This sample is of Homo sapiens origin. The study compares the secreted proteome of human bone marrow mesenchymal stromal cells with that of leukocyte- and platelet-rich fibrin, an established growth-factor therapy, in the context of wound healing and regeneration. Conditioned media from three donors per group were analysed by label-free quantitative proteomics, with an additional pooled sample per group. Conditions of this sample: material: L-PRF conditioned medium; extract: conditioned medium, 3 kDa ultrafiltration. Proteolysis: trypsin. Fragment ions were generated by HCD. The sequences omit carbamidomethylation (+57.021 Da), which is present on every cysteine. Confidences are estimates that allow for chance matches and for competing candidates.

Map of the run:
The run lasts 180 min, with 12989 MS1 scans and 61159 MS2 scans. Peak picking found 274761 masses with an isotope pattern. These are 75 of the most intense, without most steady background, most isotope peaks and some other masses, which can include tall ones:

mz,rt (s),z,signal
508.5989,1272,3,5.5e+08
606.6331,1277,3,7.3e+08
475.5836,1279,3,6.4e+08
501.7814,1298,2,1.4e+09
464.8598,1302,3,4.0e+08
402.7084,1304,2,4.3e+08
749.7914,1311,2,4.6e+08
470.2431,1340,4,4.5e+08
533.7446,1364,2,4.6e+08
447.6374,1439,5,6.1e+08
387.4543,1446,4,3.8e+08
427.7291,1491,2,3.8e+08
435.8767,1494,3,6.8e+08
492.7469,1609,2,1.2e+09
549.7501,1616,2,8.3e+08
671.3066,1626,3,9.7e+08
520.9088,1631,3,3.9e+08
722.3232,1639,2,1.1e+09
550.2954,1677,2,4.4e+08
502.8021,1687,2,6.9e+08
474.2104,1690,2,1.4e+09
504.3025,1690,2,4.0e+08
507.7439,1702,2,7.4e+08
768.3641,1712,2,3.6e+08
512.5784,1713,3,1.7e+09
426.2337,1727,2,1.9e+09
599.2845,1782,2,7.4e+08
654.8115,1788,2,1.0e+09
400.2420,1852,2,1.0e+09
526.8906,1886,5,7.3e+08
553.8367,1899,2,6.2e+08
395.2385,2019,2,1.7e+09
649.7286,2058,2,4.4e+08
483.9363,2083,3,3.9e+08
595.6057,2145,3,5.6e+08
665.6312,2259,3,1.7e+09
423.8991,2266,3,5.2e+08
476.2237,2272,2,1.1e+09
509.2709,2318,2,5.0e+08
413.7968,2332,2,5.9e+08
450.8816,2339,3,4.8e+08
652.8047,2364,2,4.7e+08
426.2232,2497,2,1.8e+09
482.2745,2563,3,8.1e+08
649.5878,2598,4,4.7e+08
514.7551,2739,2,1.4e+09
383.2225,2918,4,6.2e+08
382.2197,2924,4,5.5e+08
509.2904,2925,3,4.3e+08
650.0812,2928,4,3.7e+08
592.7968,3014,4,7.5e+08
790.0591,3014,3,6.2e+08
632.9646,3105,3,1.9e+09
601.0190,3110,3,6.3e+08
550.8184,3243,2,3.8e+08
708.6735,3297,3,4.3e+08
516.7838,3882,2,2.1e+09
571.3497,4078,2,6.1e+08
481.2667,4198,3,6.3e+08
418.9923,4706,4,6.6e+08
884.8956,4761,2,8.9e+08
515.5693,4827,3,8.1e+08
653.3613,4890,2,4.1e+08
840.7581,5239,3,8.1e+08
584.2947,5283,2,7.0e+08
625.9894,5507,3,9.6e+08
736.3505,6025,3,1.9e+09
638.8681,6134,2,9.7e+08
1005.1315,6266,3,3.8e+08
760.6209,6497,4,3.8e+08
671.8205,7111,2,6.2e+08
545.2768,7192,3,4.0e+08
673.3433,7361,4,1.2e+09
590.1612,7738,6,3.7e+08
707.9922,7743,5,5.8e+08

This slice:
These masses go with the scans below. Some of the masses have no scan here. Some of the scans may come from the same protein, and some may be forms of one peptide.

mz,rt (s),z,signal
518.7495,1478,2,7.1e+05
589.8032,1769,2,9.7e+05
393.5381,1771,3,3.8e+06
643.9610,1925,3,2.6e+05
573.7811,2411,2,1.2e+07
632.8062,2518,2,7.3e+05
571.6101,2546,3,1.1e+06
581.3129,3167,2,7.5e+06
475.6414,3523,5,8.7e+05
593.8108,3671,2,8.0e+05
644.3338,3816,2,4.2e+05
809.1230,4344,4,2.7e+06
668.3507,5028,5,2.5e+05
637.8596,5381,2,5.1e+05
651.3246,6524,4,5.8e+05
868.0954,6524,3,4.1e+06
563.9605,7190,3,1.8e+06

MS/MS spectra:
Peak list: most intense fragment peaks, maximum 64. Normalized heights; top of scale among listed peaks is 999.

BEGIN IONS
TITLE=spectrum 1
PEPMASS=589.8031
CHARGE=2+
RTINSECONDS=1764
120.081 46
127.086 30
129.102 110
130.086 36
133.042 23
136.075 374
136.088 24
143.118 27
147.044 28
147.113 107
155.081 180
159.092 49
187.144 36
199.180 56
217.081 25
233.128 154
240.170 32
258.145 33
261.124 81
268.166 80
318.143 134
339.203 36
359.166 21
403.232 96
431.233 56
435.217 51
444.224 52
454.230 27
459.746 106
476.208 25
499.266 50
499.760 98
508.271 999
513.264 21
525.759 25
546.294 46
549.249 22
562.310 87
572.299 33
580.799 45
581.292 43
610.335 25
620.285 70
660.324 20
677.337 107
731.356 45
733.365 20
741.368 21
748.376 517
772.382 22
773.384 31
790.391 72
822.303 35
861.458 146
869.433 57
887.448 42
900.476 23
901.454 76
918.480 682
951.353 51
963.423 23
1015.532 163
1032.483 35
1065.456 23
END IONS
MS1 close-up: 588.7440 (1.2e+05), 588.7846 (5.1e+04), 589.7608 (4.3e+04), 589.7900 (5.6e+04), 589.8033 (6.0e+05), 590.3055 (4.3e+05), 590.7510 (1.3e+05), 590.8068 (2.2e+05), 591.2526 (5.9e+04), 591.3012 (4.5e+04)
Peak annotations:
| m/z | ion |
|---|---|
| 147.113 | y_1 |
| 562.310 | y_4 |
| 677.337 | y_5 |
| 748.376 | y_6 |
| 861.458 | y_7 |
| 918.480 | y_8 |
| 459.746 | y_8(2+) |
| 1015.532 | y_9 |
| 508.271 | y_9(2+) |
| 261.124 | b_2 |
| 318.143 | b_3 |
| 431.233 | b_4 |
| 773.384 | b_7 |
| 1032.483 | b_9 |
| 129.102 | y_1-18 |
| 130.086 | y_1-17 |
| 258.145 | y_2-17 |
| 731.356 | y_6-17 |
| 900.476 | y_8-18 |
| 901.454 | y_8-17 |
| 499.266 | y_9-18(2+) |
| 499.760 | y_9-17(2+) |
| 233.128 | a_2 |
| 403.232 | a_4 |
| 580.799 | precursor-18(2+) |
| 581.292 | precursor-17(2+) |
| 127.086 | internal-PG-28 |
| 155.081 | internal-PG |
| 268.166 | internal-PGI |
| 339.203 | internal-PGIA |
| 454.230 | internal-PGIAD |
| 136.075 | Y immonium |
Putative peptide: YPGIADRMQK
Reliability: 99%
Competing matches: none

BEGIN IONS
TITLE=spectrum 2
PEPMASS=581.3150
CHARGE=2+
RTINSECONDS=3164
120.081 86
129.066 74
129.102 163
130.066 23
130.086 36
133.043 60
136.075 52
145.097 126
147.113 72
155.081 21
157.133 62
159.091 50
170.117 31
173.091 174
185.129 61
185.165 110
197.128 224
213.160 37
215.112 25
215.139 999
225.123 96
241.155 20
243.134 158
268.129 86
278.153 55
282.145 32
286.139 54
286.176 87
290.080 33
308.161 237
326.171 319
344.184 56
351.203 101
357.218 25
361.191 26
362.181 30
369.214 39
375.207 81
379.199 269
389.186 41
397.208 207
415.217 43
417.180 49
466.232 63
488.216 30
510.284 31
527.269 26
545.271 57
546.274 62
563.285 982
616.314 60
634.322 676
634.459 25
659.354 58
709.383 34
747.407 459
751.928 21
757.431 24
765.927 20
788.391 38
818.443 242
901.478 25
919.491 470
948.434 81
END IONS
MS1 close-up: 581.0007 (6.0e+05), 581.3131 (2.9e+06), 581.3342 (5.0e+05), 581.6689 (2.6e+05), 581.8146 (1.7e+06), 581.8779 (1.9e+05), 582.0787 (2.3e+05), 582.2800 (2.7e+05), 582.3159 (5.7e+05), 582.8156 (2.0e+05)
Peak annotations:
| m/z | ion |
|---|---|
| 147.113 | y_1 |
| 278.153 | y_2 |
| 379.199 | y_3 |
| 466.232 | y_4 |
| 563.285 | y_5 |
| 282.145 | y_5(2+) |
| 634.322 | y_6 |
| 747.407 | y_7 |
| 818.443 | y_8 |
| 919.491 | y_9 |
| 243.134 | b_2 |
| 344.184 | b_3 |
| 415.217 | b_4 |
| 129.102 | y_1-18 |
| 130.086 | y_1-17 |
| 361.191 | y_3-18 |
| 545.271 | y_5-18 |
| 616.314 | y_6-18 |
| 901.478 | y_9-18 |
| 225.123 | b_2-18 |
| 326.171 | b_3-18 |
| 397.208 | b_4-18 |
| 215.139 | a_2 |
| 145.097 | internal-TA-28 |
| 155.081 | internal-TA-18 |
| 157.133 | internal-AL-28 |
| 173.091 | internal-TA |
| 185.129 | internal-AL |
| 268.129 | internal-PST-18 |
| 286.139 | internal-PST |
| 286.176 | internal-ITA |
| 369.214 | internal-LAPS |
| 417.180 | internal-PSTM |
Putative peptide: EITALAPSTMK
Reliability: 99%
Competing matches: none

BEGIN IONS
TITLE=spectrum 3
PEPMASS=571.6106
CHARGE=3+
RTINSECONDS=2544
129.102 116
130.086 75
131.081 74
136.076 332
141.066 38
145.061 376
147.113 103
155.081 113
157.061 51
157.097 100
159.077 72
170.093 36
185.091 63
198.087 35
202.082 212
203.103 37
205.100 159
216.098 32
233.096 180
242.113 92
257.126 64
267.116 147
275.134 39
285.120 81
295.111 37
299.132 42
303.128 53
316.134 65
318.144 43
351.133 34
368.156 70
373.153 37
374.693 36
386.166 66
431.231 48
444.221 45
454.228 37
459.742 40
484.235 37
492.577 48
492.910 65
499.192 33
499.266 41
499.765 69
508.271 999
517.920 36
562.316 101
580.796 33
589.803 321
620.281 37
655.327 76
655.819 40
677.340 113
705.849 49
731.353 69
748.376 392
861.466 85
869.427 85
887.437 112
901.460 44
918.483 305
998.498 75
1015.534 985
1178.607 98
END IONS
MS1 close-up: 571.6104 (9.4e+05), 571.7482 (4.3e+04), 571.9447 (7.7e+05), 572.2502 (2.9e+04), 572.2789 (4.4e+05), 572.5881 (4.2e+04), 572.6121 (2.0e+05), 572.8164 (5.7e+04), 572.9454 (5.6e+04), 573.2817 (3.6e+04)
Relative to scan 1, the neutral mass is about 534.22 Da heavier. The peaks in common include that scan's y_4, y_5, y_6, y_7, y_8, y_8(2+), y_9 and y_9(2+).
Peak annotations:
| m/z | ion |
|---|---|
| 147.113 | y_1 |
| 562.316 | y_4 |
| 677.340 | y_5 |
| 748.376 | y_6 |
| 374.693 | y_6(2+) |
| 861.466 | y_7 |
| 431.231 | y_7(2+) |
| 918.483 | y_8 |
| 459.742 | y_8(2+) |
| 1015.534 | y_9 |
| 508.271 | y_9(2+) |
| 1178.607 | y_10 |
| 589.803 | y_10(2+) |
| 655.327 | y_11(2+) |
| 705.849 | y_12(2+) |
| 145.061 | b_2 |
| 202.082 | b_3 |
| 303.128 | b_4 |
| 129.102 | y_1-18 |
| 130.086 | y_1-17 |
| 731.353 | y_6-17 |
| 901.460 | y_8-17 |
| 499.266 | y_9-18(2+) |
| 580.796 | y_10-18(2+) |
| 285.120 | b_4-18 |
| 386.166 | b_5-18 |
| 275.134 | a_4 |
| 131.081 | internal-GT-28 |
| 141.066 | internal-GT-18 |
| 155.081 | internal-PG |
| 159.077 | internal-GT |
| 185.091 | internal-TT-18 |
| 198.087 | internal-GGT-18 |
| 203.103 | internal-TT |
| 205.100 | internal-TM-28 |
| 216.098 | internal-GGT |
| 233.096 | internal-TM |
| 267.116 | internal-MY-28 |
| 295.111 | internal-MY |
| 318.144 | internal-YPG |
| 454.228 | internal-PGIAD |
| 136.076 | Y immonium |
Putative peptide: SGGTTMYPGIADRMQK
Reliability: 99%
Competing matches: none

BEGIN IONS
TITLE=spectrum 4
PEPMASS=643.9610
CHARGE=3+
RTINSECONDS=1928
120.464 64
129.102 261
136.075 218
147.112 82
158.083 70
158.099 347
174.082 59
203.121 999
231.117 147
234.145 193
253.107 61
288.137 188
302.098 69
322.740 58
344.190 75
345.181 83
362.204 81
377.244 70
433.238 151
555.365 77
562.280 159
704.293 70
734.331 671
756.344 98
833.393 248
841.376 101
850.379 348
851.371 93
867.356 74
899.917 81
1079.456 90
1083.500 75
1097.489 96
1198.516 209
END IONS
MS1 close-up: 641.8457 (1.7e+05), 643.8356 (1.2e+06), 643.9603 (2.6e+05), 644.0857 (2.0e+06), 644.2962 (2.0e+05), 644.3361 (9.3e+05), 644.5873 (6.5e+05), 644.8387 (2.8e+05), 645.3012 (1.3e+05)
Peak annotations:
| m/z | ion |
|---|---|
| 147.112 | y_1 |
| 234.145 | y_2 |
| 362.204 | y_3 |
| 433.238 | y_4 |
| 562.280 | y_5 |
| 734.331 | y_7 |
| 833.393 | y_8 |
| 1083.500 | y_10 |
| 1198.516 | y_11 |
| 756.344 | y_14(2+) |
| 850.379 | y_16(2+) |
| 899.917 | y_17(2+) |
| 231.117 | b_2 |
| 288.137 | b_3 |
| 1097.489 | b_10 |
| 129.102 | y_1-18 |
| 344.190 | y_3-18 |
| 345.181 | y_3-17 |
| 841.376 | y_16-18(2+) |
| 1079.456 | b_10-18 |
| 203.121 | a_2 |
| 302.098 | internal-GDE |
| 136.075 | Y immonium |
Putative peptide: MVGMGQKDSYVGDEAQSK
Reliability: 99%
Competing matches: none

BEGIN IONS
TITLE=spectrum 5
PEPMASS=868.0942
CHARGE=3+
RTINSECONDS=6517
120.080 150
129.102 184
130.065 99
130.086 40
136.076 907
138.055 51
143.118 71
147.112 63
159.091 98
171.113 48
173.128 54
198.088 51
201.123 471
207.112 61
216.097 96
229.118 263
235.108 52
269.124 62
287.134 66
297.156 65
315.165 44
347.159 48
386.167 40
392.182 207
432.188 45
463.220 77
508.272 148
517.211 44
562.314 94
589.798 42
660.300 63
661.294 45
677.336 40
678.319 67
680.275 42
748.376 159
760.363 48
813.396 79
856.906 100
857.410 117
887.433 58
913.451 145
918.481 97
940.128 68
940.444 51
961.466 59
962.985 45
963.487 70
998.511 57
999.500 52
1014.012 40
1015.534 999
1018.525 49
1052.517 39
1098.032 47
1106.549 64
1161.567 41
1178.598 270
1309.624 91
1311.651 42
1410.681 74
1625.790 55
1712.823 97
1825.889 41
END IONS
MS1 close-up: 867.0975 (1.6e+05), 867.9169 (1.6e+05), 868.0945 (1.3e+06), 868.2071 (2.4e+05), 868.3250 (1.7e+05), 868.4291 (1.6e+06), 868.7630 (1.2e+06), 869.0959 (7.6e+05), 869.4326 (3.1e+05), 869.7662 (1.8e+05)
Compared with scan 3, this peptide measures about 889.45 Da heavier. The peaks in common include that scan's y_4, y_5, y_6, y_8, y_9, y_9(2+), y_10 and y_10(2+).
Peak annotations:
| m/z | ion |
|---|---|
| 147.112 | y_1 |
| 562.314 | y_4 |
| 677.336 | y_5 |
| 748.376 | y_6 |
| 918.481 | y_8 |
| 1015.534 | y_9 |
| 508.272 | y_9(2+) |
| 1178.598 | y_10 |
| 589.798 | y_10(2+) |
| 1309.624 | y_11 |
| 1410.681 | y_12 |
| 1625.790 | y_15 |
| 813.396 | y_15(2+) |
| 1712.823 | y_16 |
| 856.906 | y_16(2+) |
| 1825.889 | y_17 |
| 913.451 | y_17(2+) |
| 962.985 | y_18(2+) |
| 229.118 | b_2 |
| 392.182 | b_3 |
| 463.220 | b_4 |
| 678.319 | b_6 |
| 129.102 | y_1-18 |
| 130.086 | y_1-17 |
| 998.511 | y_9-17 |
| 1161.567 | y_10-17 |
| 660.300 | b_6-18 |
| 760.363 | b_7-17 |
| 201.123 | a_2 |
| 143.118 | internal-GI-28 |
| 171.113 | internal-GI |
| 198.088 | internal-NT-18 |
| 207.112 | internal-YA-28 |
| 216.097 | internal-NT |
| 235.108 | internal-YA |
| 269.124 | internal-ANT-18 |
| 287.134 | internal-ANT |
| 297.156 | internal-NTV-18 |
| 315.165 | internal-NTV |
| 136.076 | Y immonium |
| 857.410 | y_16(2+) 13C |
| 963.487 | y_18(2+) 13C |
Putative peptide: DLYANTVLSGGTTMYPGIADRMQK
Reliability: 99%
Competing matches: none

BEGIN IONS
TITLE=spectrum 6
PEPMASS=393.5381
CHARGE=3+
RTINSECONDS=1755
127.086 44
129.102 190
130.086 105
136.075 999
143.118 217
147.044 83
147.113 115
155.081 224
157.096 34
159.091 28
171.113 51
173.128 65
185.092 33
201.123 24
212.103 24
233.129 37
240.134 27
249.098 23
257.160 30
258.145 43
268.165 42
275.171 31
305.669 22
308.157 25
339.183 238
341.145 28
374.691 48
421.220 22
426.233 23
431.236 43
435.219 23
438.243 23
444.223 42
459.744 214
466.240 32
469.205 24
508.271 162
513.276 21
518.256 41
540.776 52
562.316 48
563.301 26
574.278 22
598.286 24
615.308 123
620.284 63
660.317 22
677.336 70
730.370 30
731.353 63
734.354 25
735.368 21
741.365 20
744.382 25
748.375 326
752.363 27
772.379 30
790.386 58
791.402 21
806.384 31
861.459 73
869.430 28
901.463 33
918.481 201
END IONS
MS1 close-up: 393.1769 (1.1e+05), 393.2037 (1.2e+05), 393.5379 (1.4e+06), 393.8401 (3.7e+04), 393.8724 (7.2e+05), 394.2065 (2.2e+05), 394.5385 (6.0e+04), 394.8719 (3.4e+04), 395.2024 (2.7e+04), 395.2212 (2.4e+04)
The same neutral mass as scan 1, at another charge and at about the same time. Recurring here: scan 1's y_1, y_4, y_5, y_6, y_7, y_8, y_8(2+) and y_9(2+).
Peak annotations:
| m/z | ion |
|---|---|
| 147.113 | y_1 |
| 275.171 | y_2 |
| 562.316 | y_4 |
| 677.336 | y_5 |
| 748.375 | y_6 |
| 374.691 | y_6(2+) |
| 861.459 | y_7 |
| 918.481 | y_8 |
| 459.744 | y_8(2+) |
| 508.271 | y_9(2+) |
| 339.183 | y_9(3+) |
| 129.102 | y_1-18 |
| 130.086 | y_1-17 |
| 257.160 | y_2-18 |
| 258.145 | y_2-17 |
| 660.317 | y_5-17 |
| 730.370 | y_6-18 |
| 731.353 | y_6-17 |
| 233.129 | a_2 |
| 127.086 | internal-PG-28 |
| 143.118 | internal-GI-28 |
| 155.081 | internal-PG |
| 171.113 | internal-GI |
| 268.165 | internal-PGI |
| 136.075 | Y immonium |
Putative peptide: YPGIADRMQK
Reliability: 99%
Competing matches: none

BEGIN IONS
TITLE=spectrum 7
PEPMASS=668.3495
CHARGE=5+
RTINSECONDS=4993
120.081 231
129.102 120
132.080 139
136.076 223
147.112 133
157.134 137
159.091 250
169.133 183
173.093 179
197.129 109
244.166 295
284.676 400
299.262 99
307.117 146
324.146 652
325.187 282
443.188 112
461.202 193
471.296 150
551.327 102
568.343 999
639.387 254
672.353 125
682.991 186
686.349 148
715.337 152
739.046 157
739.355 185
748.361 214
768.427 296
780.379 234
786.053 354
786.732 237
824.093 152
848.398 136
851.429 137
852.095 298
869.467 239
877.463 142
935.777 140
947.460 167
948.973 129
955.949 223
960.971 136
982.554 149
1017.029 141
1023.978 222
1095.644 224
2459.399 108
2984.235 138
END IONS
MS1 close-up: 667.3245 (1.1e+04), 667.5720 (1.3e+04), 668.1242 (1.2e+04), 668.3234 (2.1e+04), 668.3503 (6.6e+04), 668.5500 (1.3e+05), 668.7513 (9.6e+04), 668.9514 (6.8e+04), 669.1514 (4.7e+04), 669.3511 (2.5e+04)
Peak annotations:
| m/z | ion |
|---|---|
| 147.112 | y_1 |
| 244.166 | y_2 |
| 471.296 | y_4 |
| 568.343 | y_5 |
| 284.676 | y_5(2+) |
| 639.387 | y_6 |
| 768.427 | y_7 |
| 869.467 | y_8 |
| 982.554 | y_9 |
| 1095.644 | y_10 |
| 324.146 | b_2 |
| 461.202 | b_3 |
| 1023.978 | b_16(2+) |
| 682.991 | b_16(3+) |
| 715.337 | b_17(3+) |
| 748.361 | b_18(3+) |
| 786.053 | b_19(3+) |
| 129.102 | y_1-18 |
| 551.327 | y_5-17 |
| 443.188 | b_3-18 |
| 169.133 | internal-PV-28 |
| 197.129 | internal-PV |
| 325.187 | internal-PLN |
| 120.081 | F immonium |
| 136.076 | Y immonium |
| 159.091 | W immonium |
Putative peptide: WHHTFYNELRVAPEEHPVLLTEAPLNPK
Reliability: 90%
Competing matches: none

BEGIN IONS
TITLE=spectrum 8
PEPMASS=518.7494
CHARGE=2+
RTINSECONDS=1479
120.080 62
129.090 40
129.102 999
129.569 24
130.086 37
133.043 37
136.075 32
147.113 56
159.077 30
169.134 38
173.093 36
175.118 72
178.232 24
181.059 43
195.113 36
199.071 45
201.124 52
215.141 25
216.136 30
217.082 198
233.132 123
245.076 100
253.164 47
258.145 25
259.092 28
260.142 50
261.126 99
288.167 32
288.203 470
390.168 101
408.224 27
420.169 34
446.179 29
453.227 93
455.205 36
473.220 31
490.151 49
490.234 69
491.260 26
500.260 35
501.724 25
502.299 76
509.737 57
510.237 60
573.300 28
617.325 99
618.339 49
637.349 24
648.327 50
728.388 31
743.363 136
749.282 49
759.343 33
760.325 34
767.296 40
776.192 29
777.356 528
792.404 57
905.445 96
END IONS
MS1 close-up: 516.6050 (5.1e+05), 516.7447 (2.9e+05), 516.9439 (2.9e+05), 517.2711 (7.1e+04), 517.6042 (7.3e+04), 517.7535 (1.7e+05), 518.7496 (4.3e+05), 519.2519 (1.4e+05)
Peak annotations:
| m/z | ion |
|---|---|
| 175.118 | y_1 |
| 288.203 | y_2 |
| 502.299 | y_4 |
| 617.325 | y_5 |
| 777.356 | y_6 |
| 905.445 | y_7 |
| 453.227 | y_7(2+) |
| 260.142 | b_2 |
| 420.169 | b_3 |
| 749.282 | b_6 |
| 759.343 | y_6-18 |
| 760.325 | y_6-17 |
| 509.737 | precursor-18(2+) |
| 510.237 | precursor-17(2+) |
| 133.043 | C(cam) immonium |
Putative peptide: MKCDVDIR
Reliability: 99%
Competing matches: none

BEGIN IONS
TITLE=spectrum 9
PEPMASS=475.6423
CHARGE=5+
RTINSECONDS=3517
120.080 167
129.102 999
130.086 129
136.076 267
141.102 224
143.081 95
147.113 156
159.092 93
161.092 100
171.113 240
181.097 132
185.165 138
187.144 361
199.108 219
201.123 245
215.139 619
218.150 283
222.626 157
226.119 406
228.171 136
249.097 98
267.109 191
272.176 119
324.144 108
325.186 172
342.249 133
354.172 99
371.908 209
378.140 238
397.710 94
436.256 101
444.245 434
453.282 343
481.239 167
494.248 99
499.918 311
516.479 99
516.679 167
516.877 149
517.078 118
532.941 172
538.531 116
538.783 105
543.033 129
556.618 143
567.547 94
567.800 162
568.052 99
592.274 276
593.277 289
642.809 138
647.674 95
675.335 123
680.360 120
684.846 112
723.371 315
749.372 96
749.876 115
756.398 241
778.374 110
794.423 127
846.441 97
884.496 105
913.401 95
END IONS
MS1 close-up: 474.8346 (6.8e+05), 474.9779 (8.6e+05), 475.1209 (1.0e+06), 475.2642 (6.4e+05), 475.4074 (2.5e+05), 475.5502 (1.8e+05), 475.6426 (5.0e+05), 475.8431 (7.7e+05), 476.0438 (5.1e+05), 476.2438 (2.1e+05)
Peak annotations:
| m/z | ion |
|---|---|
| 215.139 | y_2 |
| 481.239 | y_4 |
| 354.172 | y_6(2+) |
| 778.374 | y_7 |
| 675.335 | b_5 |
| 749.372 | b_11(2+) |
| 499.918 | b_11(3+) |
| 532.941 | b_12(3+) |
| 556.618 | b_13(3+) |
| 592.274 | y_5-18 |
| 272.176 | a_2 |
| 120.080 | F immonium |
| 136.076 | Y immonium |
| 159.092 | W immonium |
| 749.876 | b_11(2+) 13C |
Putative peptide: IWHHTFYNELRVAPEEHPV
Reliability: 60%
Competing matches: none

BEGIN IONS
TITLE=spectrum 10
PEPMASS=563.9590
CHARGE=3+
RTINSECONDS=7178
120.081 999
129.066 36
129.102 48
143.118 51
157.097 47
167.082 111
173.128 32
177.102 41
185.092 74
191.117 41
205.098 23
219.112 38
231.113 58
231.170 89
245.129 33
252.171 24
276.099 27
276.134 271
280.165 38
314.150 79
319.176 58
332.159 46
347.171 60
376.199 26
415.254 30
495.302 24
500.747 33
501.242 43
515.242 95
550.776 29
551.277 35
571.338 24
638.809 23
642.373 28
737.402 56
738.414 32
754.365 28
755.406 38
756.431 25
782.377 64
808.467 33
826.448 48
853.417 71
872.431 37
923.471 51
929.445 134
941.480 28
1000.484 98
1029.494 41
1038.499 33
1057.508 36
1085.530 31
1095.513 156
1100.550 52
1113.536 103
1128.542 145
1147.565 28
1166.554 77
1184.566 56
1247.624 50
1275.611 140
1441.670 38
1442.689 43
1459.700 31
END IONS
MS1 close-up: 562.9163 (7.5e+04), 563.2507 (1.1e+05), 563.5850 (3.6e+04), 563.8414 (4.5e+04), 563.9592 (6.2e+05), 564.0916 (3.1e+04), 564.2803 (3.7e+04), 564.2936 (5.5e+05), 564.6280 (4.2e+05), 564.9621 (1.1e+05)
Peak annotations:
| m/z | ion |
|---|---|
| 231.170 | y_2 |
| 415.254 | y_4 |
| 129.066 | b_2 |
| 276.134 | b_3 |
| 347.171 | b_4 |
| 515.242 | b_11(2+) |
| 1128.542 | b_12 |
| 1275.611 | b_13 |
| 1459.700 | b_15 |
| 319.176 | a_4 |
| 1100.550 | a_12 |
| 1247.624 | a_13 |
| 157.097 | internal-PS-28 |
| 167.082 | internal-PS-18 |
| 177.102 | internal-GF-28 |
| 185.092 | internal-PS |
| 191.117 | internal-FA-28 |
| 205.098 | internal-GF |
| 219.112 | internal-FA |
| 245.129 | internal-FP |
| 314.150 | internal-FPS-18 |
| 332.159 | internal-FPS |
| 571.338 | internal-PRAVF |
| 120.081 | F immonium |
Putative peptide: AGFAGDDAPRAVFPSIV
Reliability: 85%
Competing matches: none

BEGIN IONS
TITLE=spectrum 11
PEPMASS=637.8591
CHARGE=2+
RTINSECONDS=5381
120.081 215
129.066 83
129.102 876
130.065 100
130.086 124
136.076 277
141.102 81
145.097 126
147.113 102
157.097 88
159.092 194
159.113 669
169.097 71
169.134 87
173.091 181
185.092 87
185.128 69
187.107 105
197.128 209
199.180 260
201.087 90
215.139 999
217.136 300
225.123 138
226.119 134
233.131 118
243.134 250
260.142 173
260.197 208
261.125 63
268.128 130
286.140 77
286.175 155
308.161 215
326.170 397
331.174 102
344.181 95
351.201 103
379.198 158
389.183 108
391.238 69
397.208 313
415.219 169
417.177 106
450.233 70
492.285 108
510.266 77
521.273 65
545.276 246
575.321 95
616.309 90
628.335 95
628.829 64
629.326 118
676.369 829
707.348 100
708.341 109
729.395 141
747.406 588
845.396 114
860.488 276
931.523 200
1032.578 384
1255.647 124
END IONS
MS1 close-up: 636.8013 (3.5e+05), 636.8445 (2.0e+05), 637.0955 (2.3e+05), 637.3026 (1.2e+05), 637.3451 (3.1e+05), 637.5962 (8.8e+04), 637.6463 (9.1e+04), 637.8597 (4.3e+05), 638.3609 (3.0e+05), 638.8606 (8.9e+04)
Compared with scan 2, this peptide measures about 113.09 Da heavier. Recurring here: scan 2's b_2, b_3 and b_4. Shifted by that mass: scan 2's y_1 to 260.197 (y_2 here), y_2 to 391.238 (y_3 here), y_3 to 492.285 (y_4 here), y_5 to 676.369 (y_6 here), y_6 to 747.406 (y_7 here).
Peak annotations:
| m/z | ion |
|---|---|
| 260.197 | y_2 |
| 391.238 | y_3 |
| 492.285 | y_4 |
| 676.369 | y_6 |
| 747.406 | y_7 |
| 860.488 | y_8 |
| 931.523 | y_9 |
| 1032.578 | y_10 |
| 243.134 | b_2 |
| 344.181 | b_3 |
| 415.219 | b_4 |
| 729.395 | y_7-18 |
| 225.123 | b_2-18 |
| 326.170 | b_3-18 |
| 397.208 | b_4-18 |
| 215.139 | a_2 |
| 141.102 | internal-AP-28 |
| 145.097 | internal-TA-28 |
| 157.097 | internal-PS-28 |
| 169.097 | internal-AP |
| 173.091 | internal-TA |
| 185.092 | internal-PS |
| 185.128 | internal-AL |
| 260.142 | internal-MK |
| 268.128 | internal-PST-18 |
| 286.140 | internal-PST |
| 286.175 | internal-ITA |
| 417.177 | internal-PSTM |
| 545.276 | internal-PSTMK |
Putative peptide: EITALAPSTMKI
Reliability: 90%
Competing matches: none

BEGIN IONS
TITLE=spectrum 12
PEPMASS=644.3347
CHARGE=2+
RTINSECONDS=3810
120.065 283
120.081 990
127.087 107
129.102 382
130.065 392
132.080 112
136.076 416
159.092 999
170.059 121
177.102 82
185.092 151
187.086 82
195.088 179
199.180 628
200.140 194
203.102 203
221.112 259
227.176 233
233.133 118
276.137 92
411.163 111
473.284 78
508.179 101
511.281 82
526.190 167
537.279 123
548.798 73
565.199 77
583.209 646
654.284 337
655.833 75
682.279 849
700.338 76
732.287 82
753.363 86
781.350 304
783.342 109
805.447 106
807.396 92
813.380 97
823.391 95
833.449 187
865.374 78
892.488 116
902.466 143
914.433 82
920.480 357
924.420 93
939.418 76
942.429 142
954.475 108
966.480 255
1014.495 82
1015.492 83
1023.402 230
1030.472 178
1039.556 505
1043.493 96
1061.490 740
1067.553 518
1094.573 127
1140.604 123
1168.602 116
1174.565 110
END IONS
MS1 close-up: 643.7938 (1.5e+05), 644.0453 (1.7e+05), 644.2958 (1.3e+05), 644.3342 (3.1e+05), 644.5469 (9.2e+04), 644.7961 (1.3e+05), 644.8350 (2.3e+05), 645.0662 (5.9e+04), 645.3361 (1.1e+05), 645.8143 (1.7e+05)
Peak annotations:
| m/z | ion |
|---|---|
| 120.065 | y_1 |
| 221.112 | y_2 |
| 1061.490 | y_9 |
| 1174.565 | y_10 |
| 227.176 | b_2 |
| 833.449 | b_7 |
| 920.480 | b_8 |
| 1067.553 | b_9 |
| 1168.602 | b_10 |
| 203.102 | y_2-18 |
| 813.380 | y_7-18 |
| 942.429 | y_8-18 |
| 1043.493 | y_9-18 |
| 902.466 | b_8-18 |
| 199.180 | a_2 |
| 892.488 | a_8 |
| 1039.556 | a_9 |
| 1140.604 | a_10 |
| 120.081 | F immonium |
| 136.076 | Y immonium |
Putative peptide: ILTERGYSFTT
Reliability: 99%
Competing matches: none

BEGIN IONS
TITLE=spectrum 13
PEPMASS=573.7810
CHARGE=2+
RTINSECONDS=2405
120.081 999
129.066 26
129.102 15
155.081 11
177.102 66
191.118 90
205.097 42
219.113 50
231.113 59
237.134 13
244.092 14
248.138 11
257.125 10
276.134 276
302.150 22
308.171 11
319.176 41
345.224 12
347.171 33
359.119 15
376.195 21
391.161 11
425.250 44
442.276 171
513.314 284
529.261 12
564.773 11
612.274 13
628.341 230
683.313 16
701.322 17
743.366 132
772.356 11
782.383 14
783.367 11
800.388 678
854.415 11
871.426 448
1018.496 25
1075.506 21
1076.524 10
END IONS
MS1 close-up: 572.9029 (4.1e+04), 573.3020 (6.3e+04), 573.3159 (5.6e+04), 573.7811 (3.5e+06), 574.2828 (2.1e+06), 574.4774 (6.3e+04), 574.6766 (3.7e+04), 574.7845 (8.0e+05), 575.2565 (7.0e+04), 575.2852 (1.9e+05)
Compared with scan 10, this peptide measures about 543.31 Da lighter. The peaks in common include that scan's b_2, b_3 and b_4.
Peak annotations:
| m/z | ion |
|---|---|
| 345.224 | y_3 |
| 442.276 | y_4 |
| 513.314 | y_5 |
| 628.341 | y_6 |
| 743.366 | y_7 |
| 800.388 | y_8 |
| 871.426 | y_9 |
| 1018.496 | y_10 |
| 1075.506 | y_11 |
| 129.066 | b_2 |
| 276.134 | b_3 |
| 347.171 | b_4 |
| 425.250 | y_4-17 |
| 782.383 | y_8-18 |
| 783.367 | y_8-17 |
| 529.261 | y_11-18(2+) |
| 248.138 | a_3 |
| 319.176 | a_4 |
| 564.773 | precursor-18(2+) |
| 177.102 | internal-GF-28 |
| 191.118 | internal-FA-28 |
| 205.097 | internal-GF |
| 219.113 | internal-FA |
| 244.092 | internal-AGD |
| 359.119 | internal-AGDD |
| 391.161 | internal-FAGD |
| 120.081 | F immonium |
Putative peptide: AGFAGDDAPRAV
Reliability: 99%
Competing matches: none

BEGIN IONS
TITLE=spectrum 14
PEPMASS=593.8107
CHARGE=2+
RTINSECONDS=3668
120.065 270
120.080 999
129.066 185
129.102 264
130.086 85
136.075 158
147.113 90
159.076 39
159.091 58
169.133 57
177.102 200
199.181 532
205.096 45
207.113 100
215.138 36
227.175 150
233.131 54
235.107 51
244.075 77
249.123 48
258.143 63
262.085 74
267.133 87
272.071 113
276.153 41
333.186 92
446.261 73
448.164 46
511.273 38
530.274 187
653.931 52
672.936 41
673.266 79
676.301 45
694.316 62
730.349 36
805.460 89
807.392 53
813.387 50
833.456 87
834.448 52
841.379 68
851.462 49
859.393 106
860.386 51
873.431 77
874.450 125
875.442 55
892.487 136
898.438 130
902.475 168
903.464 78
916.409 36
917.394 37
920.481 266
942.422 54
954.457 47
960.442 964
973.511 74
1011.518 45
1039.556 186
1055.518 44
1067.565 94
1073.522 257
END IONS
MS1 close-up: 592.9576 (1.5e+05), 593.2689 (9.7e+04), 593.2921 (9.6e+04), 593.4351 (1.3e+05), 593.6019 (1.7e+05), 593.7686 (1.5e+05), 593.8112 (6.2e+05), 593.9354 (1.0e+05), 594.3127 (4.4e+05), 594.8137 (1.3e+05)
Compared with scan 12, the neutral mass is about 101.05 Da lighter. Recurring here: scan 12's b_2, b_7, b_8 and y_1. Moved by the same mass: that scan's y_9 to 960.442 (y_8 here), y_10 to 1073.522 (y_9 here).
Peak annotations:
| m/z | ion |
|---|---|
| 120.065 | y_1 |
| 267.133 | y_2 |
| 730.349 | y_6 |
| 859.393 | y_7 |
| 960.442 | y_8 |
| 1073.522 | y_9 |
| 227.175 | b_2 |
| 833.456 | b_7 |
| 920.481 | b_8 |
| 249.123 | y_2-18 |
| 841.379 | y_7-18 |
| 942.422 | y_8-18 |
| 1055.518 | y_9-18 |
| 902.475 | b_8-18 |
| 903.464 | b_8-17 |
| 199.181 | a_2 |
| 805.460 | a_7 |
| 892.487 | a_8 |
| 207.113 | internal-SF-28 |
| 215.138 | internal-LT |
| 235.107 | internal-SF |
| 120.080 | F immonium |
| 136.075 | Y immonium |
Putative peptide: ILTERGYSFT
Reliability: 99%
Competing matches: none

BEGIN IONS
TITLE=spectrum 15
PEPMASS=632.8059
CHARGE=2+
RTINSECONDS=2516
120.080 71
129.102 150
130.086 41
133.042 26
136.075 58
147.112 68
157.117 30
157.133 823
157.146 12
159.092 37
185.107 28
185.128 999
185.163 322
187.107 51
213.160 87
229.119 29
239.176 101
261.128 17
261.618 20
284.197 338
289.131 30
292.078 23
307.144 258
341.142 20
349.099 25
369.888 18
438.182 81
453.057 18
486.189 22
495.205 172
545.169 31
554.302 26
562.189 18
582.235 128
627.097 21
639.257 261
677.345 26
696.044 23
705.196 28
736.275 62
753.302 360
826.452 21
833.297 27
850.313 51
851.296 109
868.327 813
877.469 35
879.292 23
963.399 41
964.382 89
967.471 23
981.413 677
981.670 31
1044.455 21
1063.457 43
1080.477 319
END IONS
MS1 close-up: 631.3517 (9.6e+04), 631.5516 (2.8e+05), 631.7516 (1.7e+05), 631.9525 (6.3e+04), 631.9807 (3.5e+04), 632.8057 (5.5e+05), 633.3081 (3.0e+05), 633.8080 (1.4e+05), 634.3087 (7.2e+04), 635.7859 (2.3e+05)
Peak annotations:
| m/z | ion |
|---|---|
| 147.112 | y_1 |
| 307.144 | y_2 |
| 438.182 | y_3 |
| 495.205 | y_4 |
| 582.235 | y_5 |
| 639.257 | y_6 |
| 753.302 | y_7 |
| 868.327 | y_8 |
| 981.413 | y_9 |
| 1080.477 | y_10 |
| 185.128 | b_2 |
| 284.197 | b_3 |
| 129.102 | y_1-18 |
| 130.086 | y_1-17 |
| 289.131 | y_2-18 |
| 736.275 | y_7-17 |
| 850.313 | y_8-18 |
| 851.296 | y_8-17 |
| 963.399 | y_9-18 |
| 964.382 | y_9-17 |
| 1063.457 | y_10-17 |
| 157.133 | a_2 |
| 185.163 | internal-LV-28 |
| 213.160 | internal-LV |
| 229.119 | internal-ID |
| 292.078 | internal-MC |
| 349.099 | internal-GMC |
| 133.042 | C(cam) immonium |
Putative peptide: ALVIDNGSGMCK
Reliability: 99%
Competing matches: none

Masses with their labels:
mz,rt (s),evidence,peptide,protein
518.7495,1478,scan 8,MKCDVDIR,ACTG1 (or a close relative)
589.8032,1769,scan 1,YPGIADRMQK,ACTG1 (or a close relative)
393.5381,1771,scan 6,YPGIADRMQK,ACTG1 (or a close relative)
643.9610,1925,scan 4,MVGMGQKDSYVGDEAQSK,ACTG1 (or a close relative)
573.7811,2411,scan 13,AGFAGDDAPRAV,ACTG1 (or a close relative)
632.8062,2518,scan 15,ALVIDNGSGMCK,ACTG1
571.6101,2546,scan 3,SGGTTMYPGIADRMQK,ACTG1 (or a close relative)
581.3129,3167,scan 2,EITALAPSTMK,ACTG1 (or a close relative)
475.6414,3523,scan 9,IWHHTFYNELRVAPEEHPV (uncertain),"ACTG1 (or a close relative), if the peptide is right"
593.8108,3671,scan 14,ILTERGYSFT,ACTG1 (or a close relative)
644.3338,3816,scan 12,ILTERGYSFTT,ACTG1 (or a close relative)
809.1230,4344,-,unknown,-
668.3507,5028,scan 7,WHHTFYNELRVAPEEHPVLLTEAPLNPK,ACTG1 (or a close relative)
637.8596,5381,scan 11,EITALAPSTMKI,ACTG1 (or a close relative)
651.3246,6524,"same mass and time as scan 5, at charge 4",DLYANTVLSGGTTMYPGIADRMQK,ACTG1 (or a close relative)
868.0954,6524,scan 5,DLYANTVLSGGTTMYPGIADRMQK,ACTG1 (or a close relative)
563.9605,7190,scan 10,AGFAGDDAPRAVFPSIV,ACTG1 (or a close relative)

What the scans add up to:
- Scans 1, 2, 3, 4, 5, 6, 7, 8, 10, 11, 12, 13, 14 and 15: 13 peptides of Actin, cytoplasmic 2 (ACTG1, P63261). These scans cover residues 7-35, 44-61, 86-113, 192-202, 283-290 and 292-327 of its 375 residues. 12 of the peptides could also come from a close relative. Scan 9 may belong here too.